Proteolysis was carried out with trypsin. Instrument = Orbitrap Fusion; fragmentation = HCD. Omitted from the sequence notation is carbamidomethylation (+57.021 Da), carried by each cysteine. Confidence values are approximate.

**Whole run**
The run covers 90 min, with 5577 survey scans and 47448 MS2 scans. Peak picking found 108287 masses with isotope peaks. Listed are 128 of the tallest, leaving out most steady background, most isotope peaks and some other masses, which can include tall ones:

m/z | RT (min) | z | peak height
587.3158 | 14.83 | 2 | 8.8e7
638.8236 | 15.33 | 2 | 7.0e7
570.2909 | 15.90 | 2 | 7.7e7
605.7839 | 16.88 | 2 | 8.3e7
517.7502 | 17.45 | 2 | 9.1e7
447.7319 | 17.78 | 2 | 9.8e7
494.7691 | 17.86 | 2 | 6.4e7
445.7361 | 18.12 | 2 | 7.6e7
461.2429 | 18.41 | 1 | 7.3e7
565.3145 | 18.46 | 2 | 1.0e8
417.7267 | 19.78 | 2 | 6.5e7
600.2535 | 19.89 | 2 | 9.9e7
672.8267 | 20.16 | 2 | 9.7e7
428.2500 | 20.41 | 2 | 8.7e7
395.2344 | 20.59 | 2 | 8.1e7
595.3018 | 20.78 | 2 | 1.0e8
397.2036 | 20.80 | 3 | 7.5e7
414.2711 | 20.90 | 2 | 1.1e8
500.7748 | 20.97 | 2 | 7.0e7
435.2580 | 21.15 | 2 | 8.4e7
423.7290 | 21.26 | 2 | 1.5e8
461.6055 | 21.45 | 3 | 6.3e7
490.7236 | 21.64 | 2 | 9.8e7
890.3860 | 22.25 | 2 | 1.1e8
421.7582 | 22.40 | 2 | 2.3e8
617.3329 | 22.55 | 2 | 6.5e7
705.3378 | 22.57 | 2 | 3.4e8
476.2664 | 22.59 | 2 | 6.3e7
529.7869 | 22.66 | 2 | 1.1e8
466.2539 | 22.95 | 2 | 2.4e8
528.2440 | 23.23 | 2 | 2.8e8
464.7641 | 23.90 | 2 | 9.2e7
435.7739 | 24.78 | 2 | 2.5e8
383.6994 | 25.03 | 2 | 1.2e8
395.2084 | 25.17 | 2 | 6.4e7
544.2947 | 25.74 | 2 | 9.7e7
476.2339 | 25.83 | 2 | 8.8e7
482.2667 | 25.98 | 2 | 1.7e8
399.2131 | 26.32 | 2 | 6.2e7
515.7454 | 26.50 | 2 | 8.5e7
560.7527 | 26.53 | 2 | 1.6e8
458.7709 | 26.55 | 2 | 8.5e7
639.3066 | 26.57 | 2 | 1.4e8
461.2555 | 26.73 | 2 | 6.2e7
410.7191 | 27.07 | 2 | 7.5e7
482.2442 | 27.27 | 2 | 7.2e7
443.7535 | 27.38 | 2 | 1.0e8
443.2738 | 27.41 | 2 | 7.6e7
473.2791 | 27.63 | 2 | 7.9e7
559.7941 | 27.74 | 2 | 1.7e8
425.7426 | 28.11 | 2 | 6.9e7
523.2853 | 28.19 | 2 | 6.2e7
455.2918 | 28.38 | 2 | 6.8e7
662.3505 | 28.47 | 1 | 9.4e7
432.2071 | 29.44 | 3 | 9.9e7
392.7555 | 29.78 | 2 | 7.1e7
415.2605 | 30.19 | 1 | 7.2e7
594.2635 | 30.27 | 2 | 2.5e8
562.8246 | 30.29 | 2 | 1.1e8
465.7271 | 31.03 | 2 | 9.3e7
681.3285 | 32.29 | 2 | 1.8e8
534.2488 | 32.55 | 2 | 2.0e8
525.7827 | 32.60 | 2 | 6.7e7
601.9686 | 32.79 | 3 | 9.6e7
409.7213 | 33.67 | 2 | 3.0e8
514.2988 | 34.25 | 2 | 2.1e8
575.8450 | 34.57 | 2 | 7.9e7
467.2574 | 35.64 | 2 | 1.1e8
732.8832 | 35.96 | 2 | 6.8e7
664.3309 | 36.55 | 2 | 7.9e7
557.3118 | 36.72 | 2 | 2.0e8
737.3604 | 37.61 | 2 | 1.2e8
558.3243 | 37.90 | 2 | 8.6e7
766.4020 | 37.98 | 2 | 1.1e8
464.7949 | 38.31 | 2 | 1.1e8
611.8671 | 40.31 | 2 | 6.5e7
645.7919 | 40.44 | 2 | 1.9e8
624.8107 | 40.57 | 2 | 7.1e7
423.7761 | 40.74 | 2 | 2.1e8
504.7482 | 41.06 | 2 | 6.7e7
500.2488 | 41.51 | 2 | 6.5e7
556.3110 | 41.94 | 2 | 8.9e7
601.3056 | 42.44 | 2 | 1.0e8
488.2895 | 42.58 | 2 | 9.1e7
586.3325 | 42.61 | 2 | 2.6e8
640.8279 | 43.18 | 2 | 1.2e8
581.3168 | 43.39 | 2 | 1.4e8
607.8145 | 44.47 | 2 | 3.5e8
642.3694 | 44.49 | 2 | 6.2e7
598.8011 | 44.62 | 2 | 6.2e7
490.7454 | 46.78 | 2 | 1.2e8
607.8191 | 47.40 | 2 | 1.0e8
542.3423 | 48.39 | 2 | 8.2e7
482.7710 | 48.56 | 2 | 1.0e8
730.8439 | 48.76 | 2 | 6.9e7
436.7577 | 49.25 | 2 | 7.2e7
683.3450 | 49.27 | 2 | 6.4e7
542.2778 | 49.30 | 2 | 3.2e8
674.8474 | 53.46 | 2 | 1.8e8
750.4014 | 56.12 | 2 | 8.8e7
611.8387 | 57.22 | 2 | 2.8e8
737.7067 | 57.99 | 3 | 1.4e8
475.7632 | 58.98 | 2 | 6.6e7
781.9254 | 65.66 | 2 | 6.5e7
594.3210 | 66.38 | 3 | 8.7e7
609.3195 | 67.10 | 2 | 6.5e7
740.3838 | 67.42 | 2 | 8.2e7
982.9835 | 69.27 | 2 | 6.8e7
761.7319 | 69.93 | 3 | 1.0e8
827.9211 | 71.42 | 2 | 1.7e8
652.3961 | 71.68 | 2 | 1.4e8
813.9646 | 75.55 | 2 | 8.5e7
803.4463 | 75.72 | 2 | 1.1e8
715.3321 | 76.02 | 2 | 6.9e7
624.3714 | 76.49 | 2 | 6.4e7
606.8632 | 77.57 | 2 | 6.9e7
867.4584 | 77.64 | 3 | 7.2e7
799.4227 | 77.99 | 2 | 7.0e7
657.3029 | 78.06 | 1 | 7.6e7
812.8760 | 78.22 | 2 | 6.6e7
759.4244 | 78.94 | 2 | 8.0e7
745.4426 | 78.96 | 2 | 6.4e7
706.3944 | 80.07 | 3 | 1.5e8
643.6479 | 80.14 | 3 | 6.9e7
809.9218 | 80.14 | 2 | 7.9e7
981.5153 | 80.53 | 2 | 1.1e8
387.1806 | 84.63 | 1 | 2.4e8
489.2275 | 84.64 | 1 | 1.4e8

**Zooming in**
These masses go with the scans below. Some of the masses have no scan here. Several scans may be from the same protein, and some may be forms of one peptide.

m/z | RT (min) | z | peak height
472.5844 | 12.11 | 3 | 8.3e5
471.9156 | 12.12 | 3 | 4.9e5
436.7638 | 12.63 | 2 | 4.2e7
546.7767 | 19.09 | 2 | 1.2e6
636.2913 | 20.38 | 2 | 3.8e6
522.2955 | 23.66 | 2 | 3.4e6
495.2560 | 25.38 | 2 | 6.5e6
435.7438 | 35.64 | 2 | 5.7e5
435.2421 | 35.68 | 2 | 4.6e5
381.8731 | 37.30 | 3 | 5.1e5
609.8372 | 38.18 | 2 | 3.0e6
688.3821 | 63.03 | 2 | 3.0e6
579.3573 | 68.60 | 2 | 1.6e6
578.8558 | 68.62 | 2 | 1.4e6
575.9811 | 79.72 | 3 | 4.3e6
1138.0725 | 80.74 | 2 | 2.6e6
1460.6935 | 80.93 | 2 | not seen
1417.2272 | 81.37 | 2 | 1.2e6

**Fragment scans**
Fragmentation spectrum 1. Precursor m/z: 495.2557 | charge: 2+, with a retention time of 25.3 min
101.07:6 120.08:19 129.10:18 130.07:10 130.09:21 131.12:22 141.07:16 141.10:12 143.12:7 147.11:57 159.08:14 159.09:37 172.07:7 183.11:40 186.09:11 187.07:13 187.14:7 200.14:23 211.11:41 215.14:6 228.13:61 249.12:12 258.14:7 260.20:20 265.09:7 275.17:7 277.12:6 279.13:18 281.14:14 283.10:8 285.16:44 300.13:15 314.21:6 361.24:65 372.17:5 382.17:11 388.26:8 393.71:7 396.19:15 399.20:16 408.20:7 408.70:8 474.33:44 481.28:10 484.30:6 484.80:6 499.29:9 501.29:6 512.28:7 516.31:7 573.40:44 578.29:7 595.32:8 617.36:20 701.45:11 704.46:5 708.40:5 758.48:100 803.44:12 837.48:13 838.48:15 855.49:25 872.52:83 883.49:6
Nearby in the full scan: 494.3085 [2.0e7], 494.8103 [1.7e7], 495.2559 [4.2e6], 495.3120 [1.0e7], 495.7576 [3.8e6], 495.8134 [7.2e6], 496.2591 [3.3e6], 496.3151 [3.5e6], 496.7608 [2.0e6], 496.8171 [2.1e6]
Leading candidate: ADWTQLQK
Match confidence: 99%
Annotation: imm. Q = 101.07; y1-H2O = 129.10; y1-NH3 = 130.09; y1 = 147.11; a2 = 159.08; imm. W = 159.09; b2 = 187.07; y2-NH3 = 258.14; y2 = 275.17; y3 = 388.26; y6-NH3(2+) = 393.71; y4-NH3 = 499.29; y4 = 516.31; y5 = 617.36; y6 = 803.44

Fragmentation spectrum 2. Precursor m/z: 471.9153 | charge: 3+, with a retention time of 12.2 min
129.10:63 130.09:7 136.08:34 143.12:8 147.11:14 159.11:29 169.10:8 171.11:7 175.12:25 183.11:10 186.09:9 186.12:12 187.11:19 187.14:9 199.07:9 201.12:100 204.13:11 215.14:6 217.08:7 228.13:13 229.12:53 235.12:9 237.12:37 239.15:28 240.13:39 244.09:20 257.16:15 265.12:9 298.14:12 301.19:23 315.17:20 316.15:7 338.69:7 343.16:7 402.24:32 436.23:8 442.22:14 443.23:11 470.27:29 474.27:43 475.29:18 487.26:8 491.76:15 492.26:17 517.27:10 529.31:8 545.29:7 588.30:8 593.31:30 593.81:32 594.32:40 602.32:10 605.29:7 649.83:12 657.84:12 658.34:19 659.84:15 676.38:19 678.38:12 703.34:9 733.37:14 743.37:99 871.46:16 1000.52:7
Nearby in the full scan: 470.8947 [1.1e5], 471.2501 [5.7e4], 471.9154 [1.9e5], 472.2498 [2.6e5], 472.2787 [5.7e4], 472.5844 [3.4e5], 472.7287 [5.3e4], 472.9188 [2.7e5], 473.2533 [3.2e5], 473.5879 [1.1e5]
Leading candidate: VESVQKPEDAGVR
Match confidence: 99%
Annotation: y1 = 175.12; a2 = 201.12; AGV internal = 228.13; b2 = 229.12; DAG internal = 244.09; y2-NH3 = 257.16; b3-H2O = 298.14; SVQ internal = 315.17; b3 = 316.15; DAGV internal = 343.16; y4 = 402.24; y8(2+) = 436.23; y9-NH3(2+) = 491.76; y9-NH3(2+) iso1 = 492.26; y5 = 517.27; y11(2+) = 593.31; y11(2+) iso1 = 593.81; y11(2+) iso2 = 594.32; y12(2+) = 657.84; y12(2+) iso1 = 658.34; y7 = 743.37; y8 = 871.46

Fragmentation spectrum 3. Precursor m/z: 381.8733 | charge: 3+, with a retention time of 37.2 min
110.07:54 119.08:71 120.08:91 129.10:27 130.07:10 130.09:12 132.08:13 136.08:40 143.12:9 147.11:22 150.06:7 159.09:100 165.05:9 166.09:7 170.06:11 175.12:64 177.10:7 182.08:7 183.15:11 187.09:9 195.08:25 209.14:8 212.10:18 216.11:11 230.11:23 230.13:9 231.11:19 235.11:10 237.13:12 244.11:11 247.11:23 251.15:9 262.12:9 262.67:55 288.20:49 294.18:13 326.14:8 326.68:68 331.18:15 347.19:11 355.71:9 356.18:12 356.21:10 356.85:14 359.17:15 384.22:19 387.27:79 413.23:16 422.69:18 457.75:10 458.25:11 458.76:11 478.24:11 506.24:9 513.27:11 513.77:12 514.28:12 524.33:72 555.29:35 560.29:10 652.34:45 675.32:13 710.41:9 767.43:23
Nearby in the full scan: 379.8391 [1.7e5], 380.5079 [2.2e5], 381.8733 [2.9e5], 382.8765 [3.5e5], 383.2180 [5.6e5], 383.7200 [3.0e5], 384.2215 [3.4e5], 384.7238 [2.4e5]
Leading candidate: TQFGWHVIR
Match confidence: 99%
Annotation: imm. H = 110.07; imm. F = 120.08; imm. W = 159.09; y1 = 175.12; HV-CO internal = 209.14; b2-H2O = 212.10; GW-CO internal = 216.11; b2 = 230.11; HV internal = 237.13; GW internal = 244.11; y4(2+) = 262.67; y2 = 288.20; y5-NH3(2+) = 347.19; y5(2+) = 355.71; b3-H2O = 359.17; y6(2+) = 384.22; y3 = 387.27; y7(2+) = 457.75; y7(2+) iso1 = 458.25; y7(2+) iso2 = 458.76; y8-NH3(2+) = 513.27; y8-NH3(2+) iso1 = 513.77; y8-NH3(2+) iso2 = 514.28; y4 = 524.33; y5 = 710.41; y6 = 767.43

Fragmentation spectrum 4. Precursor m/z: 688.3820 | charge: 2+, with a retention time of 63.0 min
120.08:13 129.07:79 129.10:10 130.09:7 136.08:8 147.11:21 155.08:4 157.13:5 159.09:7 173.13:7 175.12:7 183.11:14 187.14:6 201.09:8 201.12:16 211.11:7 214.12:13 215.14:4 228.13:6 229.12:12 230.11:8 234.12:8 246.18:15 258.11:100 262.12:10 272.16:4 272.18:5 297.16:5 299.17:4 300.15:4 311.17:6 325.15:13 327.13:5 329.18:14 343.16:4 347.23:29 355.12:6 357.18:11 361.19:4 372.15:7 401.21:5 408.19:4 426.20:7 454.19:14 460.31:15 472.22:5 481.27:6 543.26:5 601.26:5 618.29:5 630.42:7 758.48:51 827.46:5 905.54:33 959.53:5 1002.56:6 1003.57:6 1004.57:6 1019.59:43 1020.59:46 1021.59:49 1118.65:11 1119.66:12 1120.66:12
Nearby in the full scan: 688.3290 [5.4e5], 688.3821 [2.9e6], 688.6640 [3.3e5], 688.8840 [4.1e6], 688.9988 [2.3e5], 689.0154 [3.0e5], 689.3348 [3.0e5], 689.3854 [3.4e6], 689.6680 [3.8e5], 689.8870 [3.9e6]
Leading candidate: GAEVNFAGGLLTVK
Match confidence: 99%
Annotation: imm. F = 120.08; b2 = 129.07; y1-H2O = 129.10; y1-NH3 = 130.09; y1 = 147.11; TV-CO internal = 173.13; TV-H2O internal = 183.11; LT-CO internal = 187.14; AE internal = 201.09; TV internal = 201.12; EV-H2O internal = 211.11; VN internal = 214.12; LT internal = 215.14; GGL internal = 228.13; EV internal = 229.12; a3 = 230.11; NF-CO internal = 234.12; y2 = 246.18; b3 = 258.11; NF internal = 262.12; AGGL internal = 299.17; AEV internal = 300.15; EVN-H2O internal = 325.15; a4 = 329.18; EVN internal = 343.16; y3 = 347.23; b4 = 357.18; VNF internal = 361.19; b5-NH3 = 454.19; y4 = 460.31; b6-NH3 = 601.26; b6 = 618.29; y6 = 630.42; y8 = 758.48; y9 = 905.54; y10-NH3 = 1002.56; y10-NH3 iso1 = 1003.57; y10-NH3 iso2 = 1004.57; y10 = 1019.59; y10 iso1 = 1020.59; y10 iso2 = 1021.59; y11 = 1118.65; y11 iso1 = 1119.66; y11 iso2 = 1120.66

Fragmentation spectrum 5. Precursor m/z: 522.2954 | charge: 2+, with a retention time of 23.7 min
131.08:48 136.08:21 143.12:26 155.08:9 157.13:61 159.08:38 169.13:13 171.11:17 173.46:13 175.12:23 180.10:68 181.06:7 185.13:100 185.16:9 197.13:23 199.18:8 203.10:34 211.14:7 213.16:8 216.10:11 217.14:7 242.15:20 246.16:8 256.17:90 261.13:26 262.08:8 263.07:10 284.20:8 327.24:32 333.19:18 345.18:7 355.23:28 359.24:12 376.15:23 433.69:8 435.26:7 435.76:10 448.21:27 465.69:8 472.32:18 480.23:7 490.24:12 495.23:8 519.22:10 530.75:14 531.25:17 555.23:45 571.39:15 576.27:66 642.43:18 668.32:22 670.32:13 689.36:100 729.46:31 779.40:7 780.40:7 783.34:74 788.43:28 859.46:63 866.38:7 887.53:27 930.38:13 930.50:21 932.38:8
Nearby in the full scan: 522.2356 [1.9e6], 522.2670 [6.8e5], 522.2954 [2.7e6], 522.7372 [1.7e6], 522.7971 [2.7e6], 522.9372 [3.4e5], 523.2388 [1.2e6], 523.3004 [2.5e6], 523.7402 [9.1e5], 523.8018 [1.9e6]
Leading candidate: LAAVLQDASR
Match confidence: 99%
Annotation: AS-CO internal = 131.08; AV-CO internal = 143.12; a2 = 157.13; AS internal = 159.08; AV internal = 171.11; y1 = 175.12; b2 = 185.13; VL-CO internal = 185.16; VL internal = 213.16; LQ internal = 242.15; b3 = 256.17; AVL internal = 284.20; a4 = 327.24; y3 = 333.19; y6(2+) = 345.18; b4 = 355.23; y4 = 448.21; y5 = 576.27; y6 = 689.36; y7 = 788.43; y8 = 859.46; y9 = 930.50
Probable second peptide in the scan: LM[Oxidation]DLGCYR [z=2] - b2 = 261.13; b3 = 376.15; y4 = 555.23; y5 = 668.32; y6 = 783.34; y7 = 930.38

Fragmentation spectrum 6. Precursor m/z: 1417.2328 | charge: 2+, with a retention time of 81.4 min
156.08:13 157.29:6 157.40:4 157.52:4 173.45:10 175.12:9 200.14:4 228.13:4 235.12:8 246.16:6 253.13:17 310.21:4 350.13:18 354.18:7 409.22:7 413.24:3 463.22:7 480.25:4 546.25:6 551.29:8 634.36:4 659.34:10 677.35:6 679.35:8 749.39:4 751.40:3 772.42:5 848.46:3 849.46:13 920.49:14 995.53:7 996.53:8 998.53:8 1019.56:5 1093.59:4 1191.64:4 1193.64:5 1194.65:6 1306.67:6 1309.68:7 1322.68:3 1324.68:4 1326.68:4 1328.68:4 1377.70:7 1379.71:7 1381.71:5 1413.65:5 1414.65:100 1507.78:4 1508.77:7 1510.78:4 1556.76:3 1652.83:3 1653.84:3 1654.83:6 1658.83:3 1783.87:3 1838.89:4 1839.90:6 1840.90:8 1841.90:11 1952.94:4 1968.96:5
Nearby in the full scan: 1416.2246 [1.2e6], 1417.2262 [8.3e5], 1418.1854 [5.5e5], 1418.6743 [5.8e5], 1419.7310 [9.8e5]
Leading candidate: DYFPLLVGNYVLGGGGFSSRLTNEVR at M+3
Match confidence: 60%
Other possibilities: anything else (40%)
Annotation: y1 = 175.12; b6 = 749.39; b7 = 848.46; y23-NH3(2+) = 1194.65; y12 = 1322.68; b25(2+) = 1328.68; b12-NH3 = 1377.70; y13 = 1379.71; b14 = 1508.77; b18-H2O = 1838.89; b18-NH3 = 1839.90; b18-NH3 iso1 = 1840.90; b18-NH3 iso2 = 1841.90

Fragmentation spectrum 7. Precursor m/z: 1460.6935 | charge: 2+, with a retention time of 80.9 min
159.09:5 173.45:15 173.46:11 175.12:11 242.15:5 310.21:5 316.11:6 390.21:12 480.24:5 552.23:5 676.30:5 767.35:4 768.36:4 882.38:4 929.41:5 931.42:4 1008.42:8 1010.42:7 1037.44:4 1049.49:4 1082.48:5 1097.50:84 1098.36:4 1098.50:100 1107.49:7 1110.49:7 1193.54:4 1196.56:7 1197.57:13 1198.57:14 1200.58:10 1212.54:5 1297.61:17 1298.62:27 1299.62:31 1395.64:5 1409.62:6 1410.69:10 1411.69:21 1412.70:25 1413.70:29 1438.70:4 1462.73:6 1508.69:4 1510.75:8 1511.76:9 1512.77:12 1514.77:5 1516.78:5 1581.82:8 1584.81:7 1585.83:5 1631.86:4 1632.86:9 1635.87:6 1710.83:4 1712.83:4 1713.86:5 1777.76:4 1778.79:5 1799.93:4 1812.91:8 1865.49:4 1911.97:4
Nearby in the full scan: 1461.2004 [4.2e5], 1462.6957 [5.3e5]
Leading candidate: TAEDYLGEEVTEAVITVPAYFNDSQR at M+3
Match confidence: 90%
Annotation: y1 = 175.12; AED internal = 316.11; y3 = 390.21; y7 = 929.41; b9 = 1008.42; y9 = 1097.50; y9 iso1 = 1098.50; b10 = 1107.49; y10 = 1196.56; y10 iso1 = 1197.57; y10 iso2 = 1198.57; y11 = 1297.61; y11 iso1 = 1298.62; y23-H2O(2+) = 1299.62; y12 = 1410.69; y12 iso1 = 1411.69; y12 iso2 = 1412.70; y12 iso3 = 1413.70

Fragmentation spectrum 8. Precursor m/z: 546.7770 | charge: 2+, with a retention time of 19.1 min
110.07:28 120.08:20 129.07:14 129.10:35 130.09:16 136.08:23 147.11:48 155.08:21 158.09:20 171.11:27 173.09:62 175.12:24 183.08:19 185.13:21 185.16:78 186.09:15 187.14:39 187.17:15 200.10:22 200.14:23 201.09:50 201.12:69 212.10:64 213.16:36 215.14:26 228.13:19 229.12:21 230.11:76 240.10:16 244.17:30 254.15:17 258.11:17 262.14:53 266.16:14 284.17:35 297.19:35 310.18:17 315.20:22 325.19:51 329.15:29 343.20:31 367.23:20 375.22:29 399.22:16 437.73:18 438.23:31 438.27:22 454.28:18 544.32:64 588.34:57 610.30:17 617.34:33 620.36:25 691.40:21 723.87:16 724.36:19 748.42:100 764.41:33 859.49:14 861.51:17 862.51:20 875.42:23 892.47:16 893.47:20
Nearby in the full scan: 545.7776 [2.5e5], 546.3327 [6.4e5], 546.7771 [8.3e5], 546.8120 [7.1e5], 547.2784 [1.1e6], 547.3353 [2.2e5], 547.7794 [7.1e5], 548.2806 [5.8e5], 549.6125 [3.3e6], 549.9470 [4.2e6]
Leading candidate: AEQFYAVHK
Match confidence: 99%
Annotation: imm. H = 110.07; imm. F = 120.08; y1-H2O = 129.10; y1-NH3 = 130.09; imm. Y = 136.08; y1 = 147.11; a2 = 173.09; b2-H2O = 183.08; b2 = 201.09; y2-H2O = 266.16; y2 = 284.17; b3 = 329.15; y4 = 454.28; y5 = 617.34; y6 = 764.41; y7 = 892.47

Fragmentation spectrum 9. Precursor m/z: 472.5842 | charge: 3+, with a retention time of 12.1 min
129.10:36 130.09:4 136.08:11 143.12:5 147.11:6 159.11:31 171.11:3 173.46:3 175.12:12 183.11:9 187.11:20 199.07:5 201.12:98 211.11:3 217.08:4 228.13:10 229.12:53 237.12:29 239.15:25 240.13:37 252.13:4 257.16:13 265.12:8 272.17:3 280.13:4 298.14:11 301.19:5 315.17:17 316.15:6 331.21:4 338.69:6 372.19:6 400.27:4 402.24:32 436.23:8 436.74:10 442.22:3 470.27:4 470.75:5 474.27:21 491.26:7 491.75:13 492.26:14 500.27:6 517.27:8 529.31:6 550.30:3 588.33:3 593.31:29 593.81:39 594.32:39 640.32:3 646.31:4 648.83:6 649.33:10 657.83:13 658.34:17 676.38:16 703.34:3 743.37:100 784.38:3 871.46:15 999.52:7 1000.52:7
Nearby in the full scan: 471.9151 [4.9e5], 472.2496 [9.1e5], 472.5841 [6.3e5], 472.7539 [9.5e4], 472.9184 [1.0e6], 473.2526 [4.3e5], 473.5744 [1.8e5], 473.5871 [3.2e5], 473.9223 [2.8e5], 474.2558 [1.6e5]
Leading candidate: VESVQKPEDAGVR at M+2
Match confidence: 99%
Annotation: SV-CO internal = 159.11; y1 = 175.12; SV internal = 187.11; ES-H2O internal = 199.07; a2 = 201.12; b2-H2O = 211.11; ES internal = 217.08; VQ internal = 228.13; b2 = 229.12; y2-NH3 = 257.16; b3-H2O = 298.14; SVQ internal = 315.17; b3 = 316.15; y3 = 331.21; y7(2+) = 372.19; y4 = 402.24; y8(2+) = 436.23; y8(2+) iso1 = 436.74; y9-H2O(2+) = 491.26; y9-NH3(2+) = 491.75; y9-NH3(2+) iso1 = 492.26; y9(2+) = 500.27; y5 = 517.27; y11(2+) = 593.31; y11(2+) iso1 = 593.81; y11(2+) iso2 = 594.32; y6 = 646.31; y12-H2O(2+) = 648.83; y12-H2O(2+) iso1 = 649.33; y12(2+) = 657.83; y12(2+) iso1 = 658.34; y7 = 743.37; y8 = 871.46; y9 = 999.52; y9 iso1 = 1000.52

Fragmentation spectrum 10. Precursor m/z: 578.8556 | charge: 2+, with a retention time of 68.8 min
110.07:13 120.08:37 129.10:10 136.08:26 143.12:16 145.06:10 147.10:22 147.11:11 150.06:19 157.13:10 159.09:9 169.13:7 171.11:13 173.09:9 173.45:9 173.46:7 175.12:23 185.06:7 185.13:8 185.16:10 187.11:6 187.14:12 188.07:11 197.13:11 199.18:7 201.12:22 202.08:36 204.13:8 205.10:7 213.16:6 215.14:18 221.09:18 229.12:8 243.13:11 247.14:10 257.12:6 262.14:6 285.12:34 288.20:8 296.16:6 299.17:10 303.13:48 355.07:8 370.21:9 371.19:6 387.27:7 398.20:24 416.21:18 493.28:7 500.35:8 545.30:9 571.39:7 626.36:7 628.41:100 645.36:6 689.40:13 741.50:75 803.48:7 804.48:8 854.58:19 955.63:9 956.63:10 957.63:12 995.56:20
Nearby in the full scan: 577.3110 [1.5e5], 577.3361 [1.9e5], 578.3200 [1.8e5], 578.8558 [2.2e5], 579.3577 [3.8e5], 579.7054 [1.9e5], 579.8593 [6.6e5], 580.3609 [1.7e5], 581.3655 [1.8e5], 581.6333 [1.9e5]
Leading candidate: SNTLIGALLVR
Match confidence: 99%
Annotation: IG-CO internal = 143.12; AL-CO internal = 157.13; IG internal = 171.11; y1 = 175.12; b2-NH3 = 185.06; AL internal = 185.13; LV-CO internal = 185.16; TL-CO internal = 187.14; TL-H2O internal = 197.13; b2 = 202.08; LV internal = 213.16; TL internal = 215.14; b3-H2O = 285.12; b3 = 303.13; y3 = 387.27; b4-H2O = 398.20; b4 = 416.21; y4 = 500.35; y5 = 571.39; y6 = 628.41; y7 = 741.50; y8 = 854.58; y9 = 955.63; y9 iso1 = 956.63; y9 iso2 = 957.63

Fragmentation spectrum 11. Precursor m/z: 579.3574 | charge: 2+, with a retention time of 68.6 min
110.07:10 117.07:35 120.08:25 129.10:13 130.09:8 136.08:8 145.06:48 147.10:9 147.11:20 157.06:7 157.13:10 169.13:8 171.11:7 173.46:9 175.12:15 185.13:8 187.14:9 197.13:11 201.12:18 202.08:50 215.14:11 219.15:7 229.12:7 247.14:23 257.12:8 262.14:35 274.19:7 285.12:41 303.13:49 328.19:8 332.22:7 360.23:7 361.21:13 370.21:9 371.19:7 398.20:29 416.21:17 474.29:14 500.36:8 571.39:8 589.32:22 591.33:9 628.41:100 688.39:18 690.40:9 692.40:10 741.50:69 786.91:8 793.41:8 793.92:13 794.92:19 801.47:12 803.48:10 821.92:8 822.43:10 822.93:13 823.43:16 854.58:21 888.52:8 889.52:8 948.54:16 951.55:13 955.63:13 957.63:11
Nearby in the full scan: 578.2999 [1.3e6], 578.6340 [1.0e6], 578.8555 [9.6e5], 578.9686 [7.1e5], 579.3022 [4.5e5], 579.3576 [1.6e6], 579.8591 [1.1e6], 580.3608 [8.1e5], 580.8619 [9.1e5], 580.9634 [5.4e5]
Leading candidate: SNTLIGALLVR at M+1
Match confidence: 99%
Annotation: y1 = 175.12; b2 = 202.08; y2 = 274.19; b3-H2O = 285.12; b3 = 303.13; b4-H2O = 398.20; b4 = 416.21; y4 = 500.36; y5 = 571.39; y6 = 628.41; y7 = 741.50; y8 = 854.58; y9 = 955.63

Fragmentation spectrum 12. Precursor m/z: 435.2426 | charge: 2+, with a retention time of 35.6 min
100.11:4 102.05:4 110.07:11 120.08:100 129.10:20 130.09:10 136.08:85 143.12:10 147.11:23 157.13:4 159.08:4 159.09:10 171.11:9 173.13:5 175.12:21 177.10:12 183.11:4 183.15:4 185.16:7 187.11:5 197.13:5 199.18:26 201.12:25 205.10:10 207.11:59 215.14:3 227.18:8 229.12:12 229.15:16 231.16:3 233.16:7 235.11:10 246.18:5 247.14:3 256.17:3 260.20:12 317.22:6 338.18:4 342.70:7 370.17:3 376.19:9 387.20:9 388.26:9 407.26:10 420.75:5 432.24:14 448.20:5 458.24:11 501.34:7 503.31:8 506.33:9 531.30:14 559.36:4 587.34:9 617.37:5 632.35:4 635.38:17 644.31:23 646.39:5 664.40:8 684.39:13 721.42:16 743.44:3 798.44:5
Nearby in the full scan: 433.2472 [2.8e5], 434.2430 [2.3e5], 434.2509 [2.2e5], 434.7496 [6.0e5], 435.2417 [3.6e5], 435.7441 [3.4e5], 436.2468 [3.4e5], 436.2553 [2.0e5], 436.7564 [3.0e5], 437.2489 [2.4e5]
Leading candidate: AYEVFLK
Match confidence: 99%
Annotation: imm. E = 102.05; imm. F = 120.08; y1-H2O = 129.10; y1-NH3 = 130.09; imm. Y = 136.08; y1 = 147.11; EV-CO internal = 201.12; a2 = 207.11; EV internal = 229.12; b2 = 235.11; VF internal = 247.14; y2 = 260.20; EVF internal = 376.19; y3 = 407.26; y4 = 506.33; y5-H2O = 617.37; y5 = 635.38; y6 = 798.44

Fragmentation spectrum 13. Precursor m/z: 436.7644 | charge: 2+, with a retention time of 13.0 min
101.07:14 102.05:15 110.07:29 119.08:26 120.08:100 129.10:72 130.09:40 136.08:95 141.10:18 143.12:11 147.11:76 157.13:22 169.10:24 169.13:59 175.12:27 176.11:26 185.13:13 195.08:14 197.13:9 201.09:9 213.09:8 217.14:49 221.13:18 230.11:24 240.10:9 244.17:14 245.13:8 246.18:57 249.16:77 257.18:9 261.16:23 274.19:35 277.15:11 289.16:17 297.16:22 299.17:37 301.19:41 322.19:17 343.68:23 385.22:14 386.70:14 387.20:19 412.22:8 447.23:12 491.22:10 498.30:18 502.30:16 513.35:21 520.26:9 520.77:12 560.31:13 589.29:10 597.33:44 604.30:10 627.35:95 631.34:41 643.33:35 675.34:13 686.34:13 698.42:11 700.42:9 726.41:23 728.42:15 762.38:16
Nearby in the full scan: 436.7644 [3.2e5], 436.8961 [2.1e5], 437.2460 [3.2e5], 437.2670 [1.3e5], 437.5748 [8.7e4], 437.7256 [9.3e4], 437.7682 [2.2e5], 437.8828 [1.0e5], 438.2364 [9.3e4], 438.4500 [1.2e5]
Leading candidate: RVEIEVK
Match confidence: 35%
Other possibilities: AVLAQNVR at M+2 (15%); anything else (50%)
Different peptides fit this precursor.
Protein: Outer membrane protein A (ompA, P0A911), if the peptide is right
Annotation, taking the likeliest candidate: imm. E = 102.05; y1-H2O = 129.10; y1-NH3 = 130.09; y1 = 147.11; y2 = 246.18; b3 = 385.22; b4 = 498.30; b5 = 627.35; a6 = 698.42; b6 = 726.41

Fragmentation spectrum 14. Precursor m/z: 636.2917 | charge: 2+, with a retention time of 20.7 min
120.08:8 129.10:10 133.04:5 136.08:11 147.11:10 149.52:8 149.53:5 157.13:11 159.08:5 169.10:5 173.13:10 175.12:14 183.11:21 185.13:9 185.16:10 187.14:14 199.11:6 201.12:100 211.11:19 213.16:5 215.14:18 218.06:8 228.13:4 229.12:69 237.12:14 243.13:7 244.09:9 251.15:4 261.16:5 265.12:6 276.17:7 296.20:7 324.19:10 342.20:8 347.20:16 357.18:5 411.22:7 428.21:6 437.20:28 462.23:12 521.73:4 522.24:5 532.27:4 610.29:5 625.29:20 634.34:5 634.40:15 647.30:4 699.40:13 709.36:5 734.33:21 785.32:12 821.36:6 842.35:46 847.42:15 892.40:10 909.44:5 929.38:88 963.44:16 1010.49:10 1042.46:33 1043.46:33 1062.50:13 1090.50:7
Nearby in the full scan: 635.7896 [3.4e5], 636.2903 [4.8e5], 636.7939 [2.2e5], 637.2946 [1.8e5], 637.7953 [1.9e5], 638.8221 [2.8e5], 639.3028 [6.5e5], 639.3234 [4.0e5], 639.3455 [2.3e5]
Leading candidate: EVISGCYDATR at M+1
Match confidence: 99%
Annotation: imm. C(cam) = 133.04; imm. Y = 136.08; y1 = 175.12; VI-CO internal = 185.16; a2 = 201.12; b2-H2O = 211.11; VI internal = 213.16; GC internal = 218.06; b2 = 229.12; y2 = 276.17; b3-H2O = 324.19; b3 = 342.20; y3 = 347.20; b4-H2O = 411.22; y4 = 462.23; y9(2+) = 521.73; y9(2+) iso1 = 522.24; y5 = 625.29; y6 = 785.32; y7 = 842.35; y8 = 929.38; y9 = 1042.46; y9 iso1 = 1043.46

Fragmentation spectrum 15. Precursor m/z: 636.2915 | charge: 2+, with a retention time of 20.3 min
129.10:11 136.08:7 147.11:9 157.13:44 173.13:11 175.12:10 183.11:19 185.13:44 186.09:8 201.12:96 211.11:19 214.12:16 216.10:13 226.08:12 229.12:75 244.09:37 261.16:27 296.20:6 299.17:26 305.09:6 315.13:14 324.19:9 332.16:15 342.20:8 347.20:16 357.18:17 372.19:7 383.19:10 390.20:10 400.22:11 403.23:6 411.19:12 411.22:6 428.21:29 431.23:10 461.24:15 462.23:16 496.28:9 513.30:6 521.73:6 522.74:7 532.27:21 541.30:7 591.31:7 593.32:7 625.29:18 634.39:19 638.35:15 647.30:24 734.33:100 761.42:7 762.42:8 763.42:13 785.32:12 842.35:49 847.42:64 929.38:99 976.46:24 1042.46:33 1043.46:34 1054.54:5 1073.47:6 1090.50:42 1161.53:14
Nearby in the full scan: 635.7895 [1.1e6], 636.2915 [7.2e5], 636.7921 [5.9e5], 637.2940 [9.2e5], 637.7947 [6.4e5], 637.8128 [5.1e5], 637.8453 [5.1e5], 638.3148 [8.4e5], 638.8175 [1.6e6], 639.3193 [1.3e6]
Leading candidate: EVISGCYDATR at M+1
Match confidence: 99%
Annotation: imm. Y = 136.08; y1 = 175.12; a2 = 201.12; b2-H2O = 211.11; b2 = 229.12; SGC internal = 305.09; b3-H2O = 324.19; b3 = 342.20; y3 = 347.20; b4-H2O = 411.22; y4 = 462.23; y9(2+) = 521.73; y5 = 625.29; y6 = 785.32; y7 = 842.35; y8 = 929.38; y9 = 1042.46; y9 iso1 = 1043.46

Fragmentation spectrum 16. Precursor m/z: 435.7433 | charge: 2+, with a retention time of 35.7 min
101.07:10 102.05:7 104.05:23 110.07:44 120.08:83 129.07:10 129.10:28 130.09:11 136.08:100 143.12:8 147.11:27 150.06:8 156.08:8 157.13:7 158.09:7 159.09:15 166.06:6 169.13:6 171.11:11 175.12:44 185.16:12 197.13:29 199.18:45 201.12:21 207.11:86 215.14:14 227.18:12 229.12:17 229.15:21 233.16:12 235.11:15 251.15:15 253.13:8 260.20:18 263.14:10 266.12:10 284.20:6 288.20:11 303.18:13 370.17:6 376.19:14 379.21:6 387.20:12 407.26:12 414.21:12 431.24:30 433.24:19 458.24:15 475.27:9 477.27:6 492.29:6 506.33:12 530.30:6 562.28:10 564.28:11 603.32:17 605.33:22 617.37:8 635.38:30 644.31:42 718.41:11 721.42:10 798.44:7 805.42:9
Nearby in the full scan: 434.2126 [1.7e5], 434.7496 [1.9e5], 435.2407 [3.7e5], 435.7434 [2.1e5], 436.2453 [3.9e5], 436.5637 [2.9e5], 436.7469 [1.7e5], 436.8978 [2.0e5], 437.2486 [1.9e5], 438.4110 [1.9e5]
Leading candidate: AYEVFLK at M+1
Match confidence: 95%
Annotation: imm. E = 102.05; imm. F = 120.08; y1-H2O = 129.10; y1-NH3 = 130.09; imm. Y = 136.08; y1 = 147.11; a2 = 207.11; b2 = 235.11; y2 = 260.20; EVF internal = 376.19; y3 = 407.26; y4 = 506.33; y5-H2O = 617.37; y5 = 635.38; y6 = 798.44

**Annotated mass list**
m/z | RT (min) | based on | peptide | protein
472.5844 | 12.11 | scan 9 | VESVQKPEDAGVR at M+2 | -
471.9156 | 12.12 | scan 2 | VESVQKPEDAGVR | -
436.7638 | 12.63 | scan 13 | RVEIEVK (only a guess) | ompA, if the peptide is right
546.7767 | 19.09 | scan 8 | AEQFYAVHK | -
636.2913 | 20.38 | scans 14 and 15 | EVISGCYDATR at M+1 | -
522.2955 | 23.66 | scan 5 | LAAVLQDASR | -
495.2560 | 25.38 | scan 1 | ADWTQLQK | -
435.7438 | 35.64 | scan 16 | AYEVFLK at M+1 | -
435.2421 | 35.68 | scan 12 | AYEVFLK | -
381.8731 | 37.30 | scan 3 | TQFGWHVIR | -
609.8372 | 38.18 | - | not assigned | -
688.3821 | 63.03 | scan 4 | GAEVNFAGGLLTVK | -
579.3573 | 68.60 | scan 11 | SNTLIGALLVR at M+1 | -
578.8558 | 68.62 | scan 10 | SNTLIGALLVR | -
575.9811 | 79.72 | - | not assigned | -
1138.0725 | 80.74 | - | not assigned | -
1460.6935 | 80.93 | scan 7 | TAEDYLGEEVTEAVITVPAYFNDSQR at M+3 | -
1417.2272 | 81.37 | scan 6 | DYFPLLVGNYVLGGGGFSSRLTNEVR at M+3 (uncertain) | -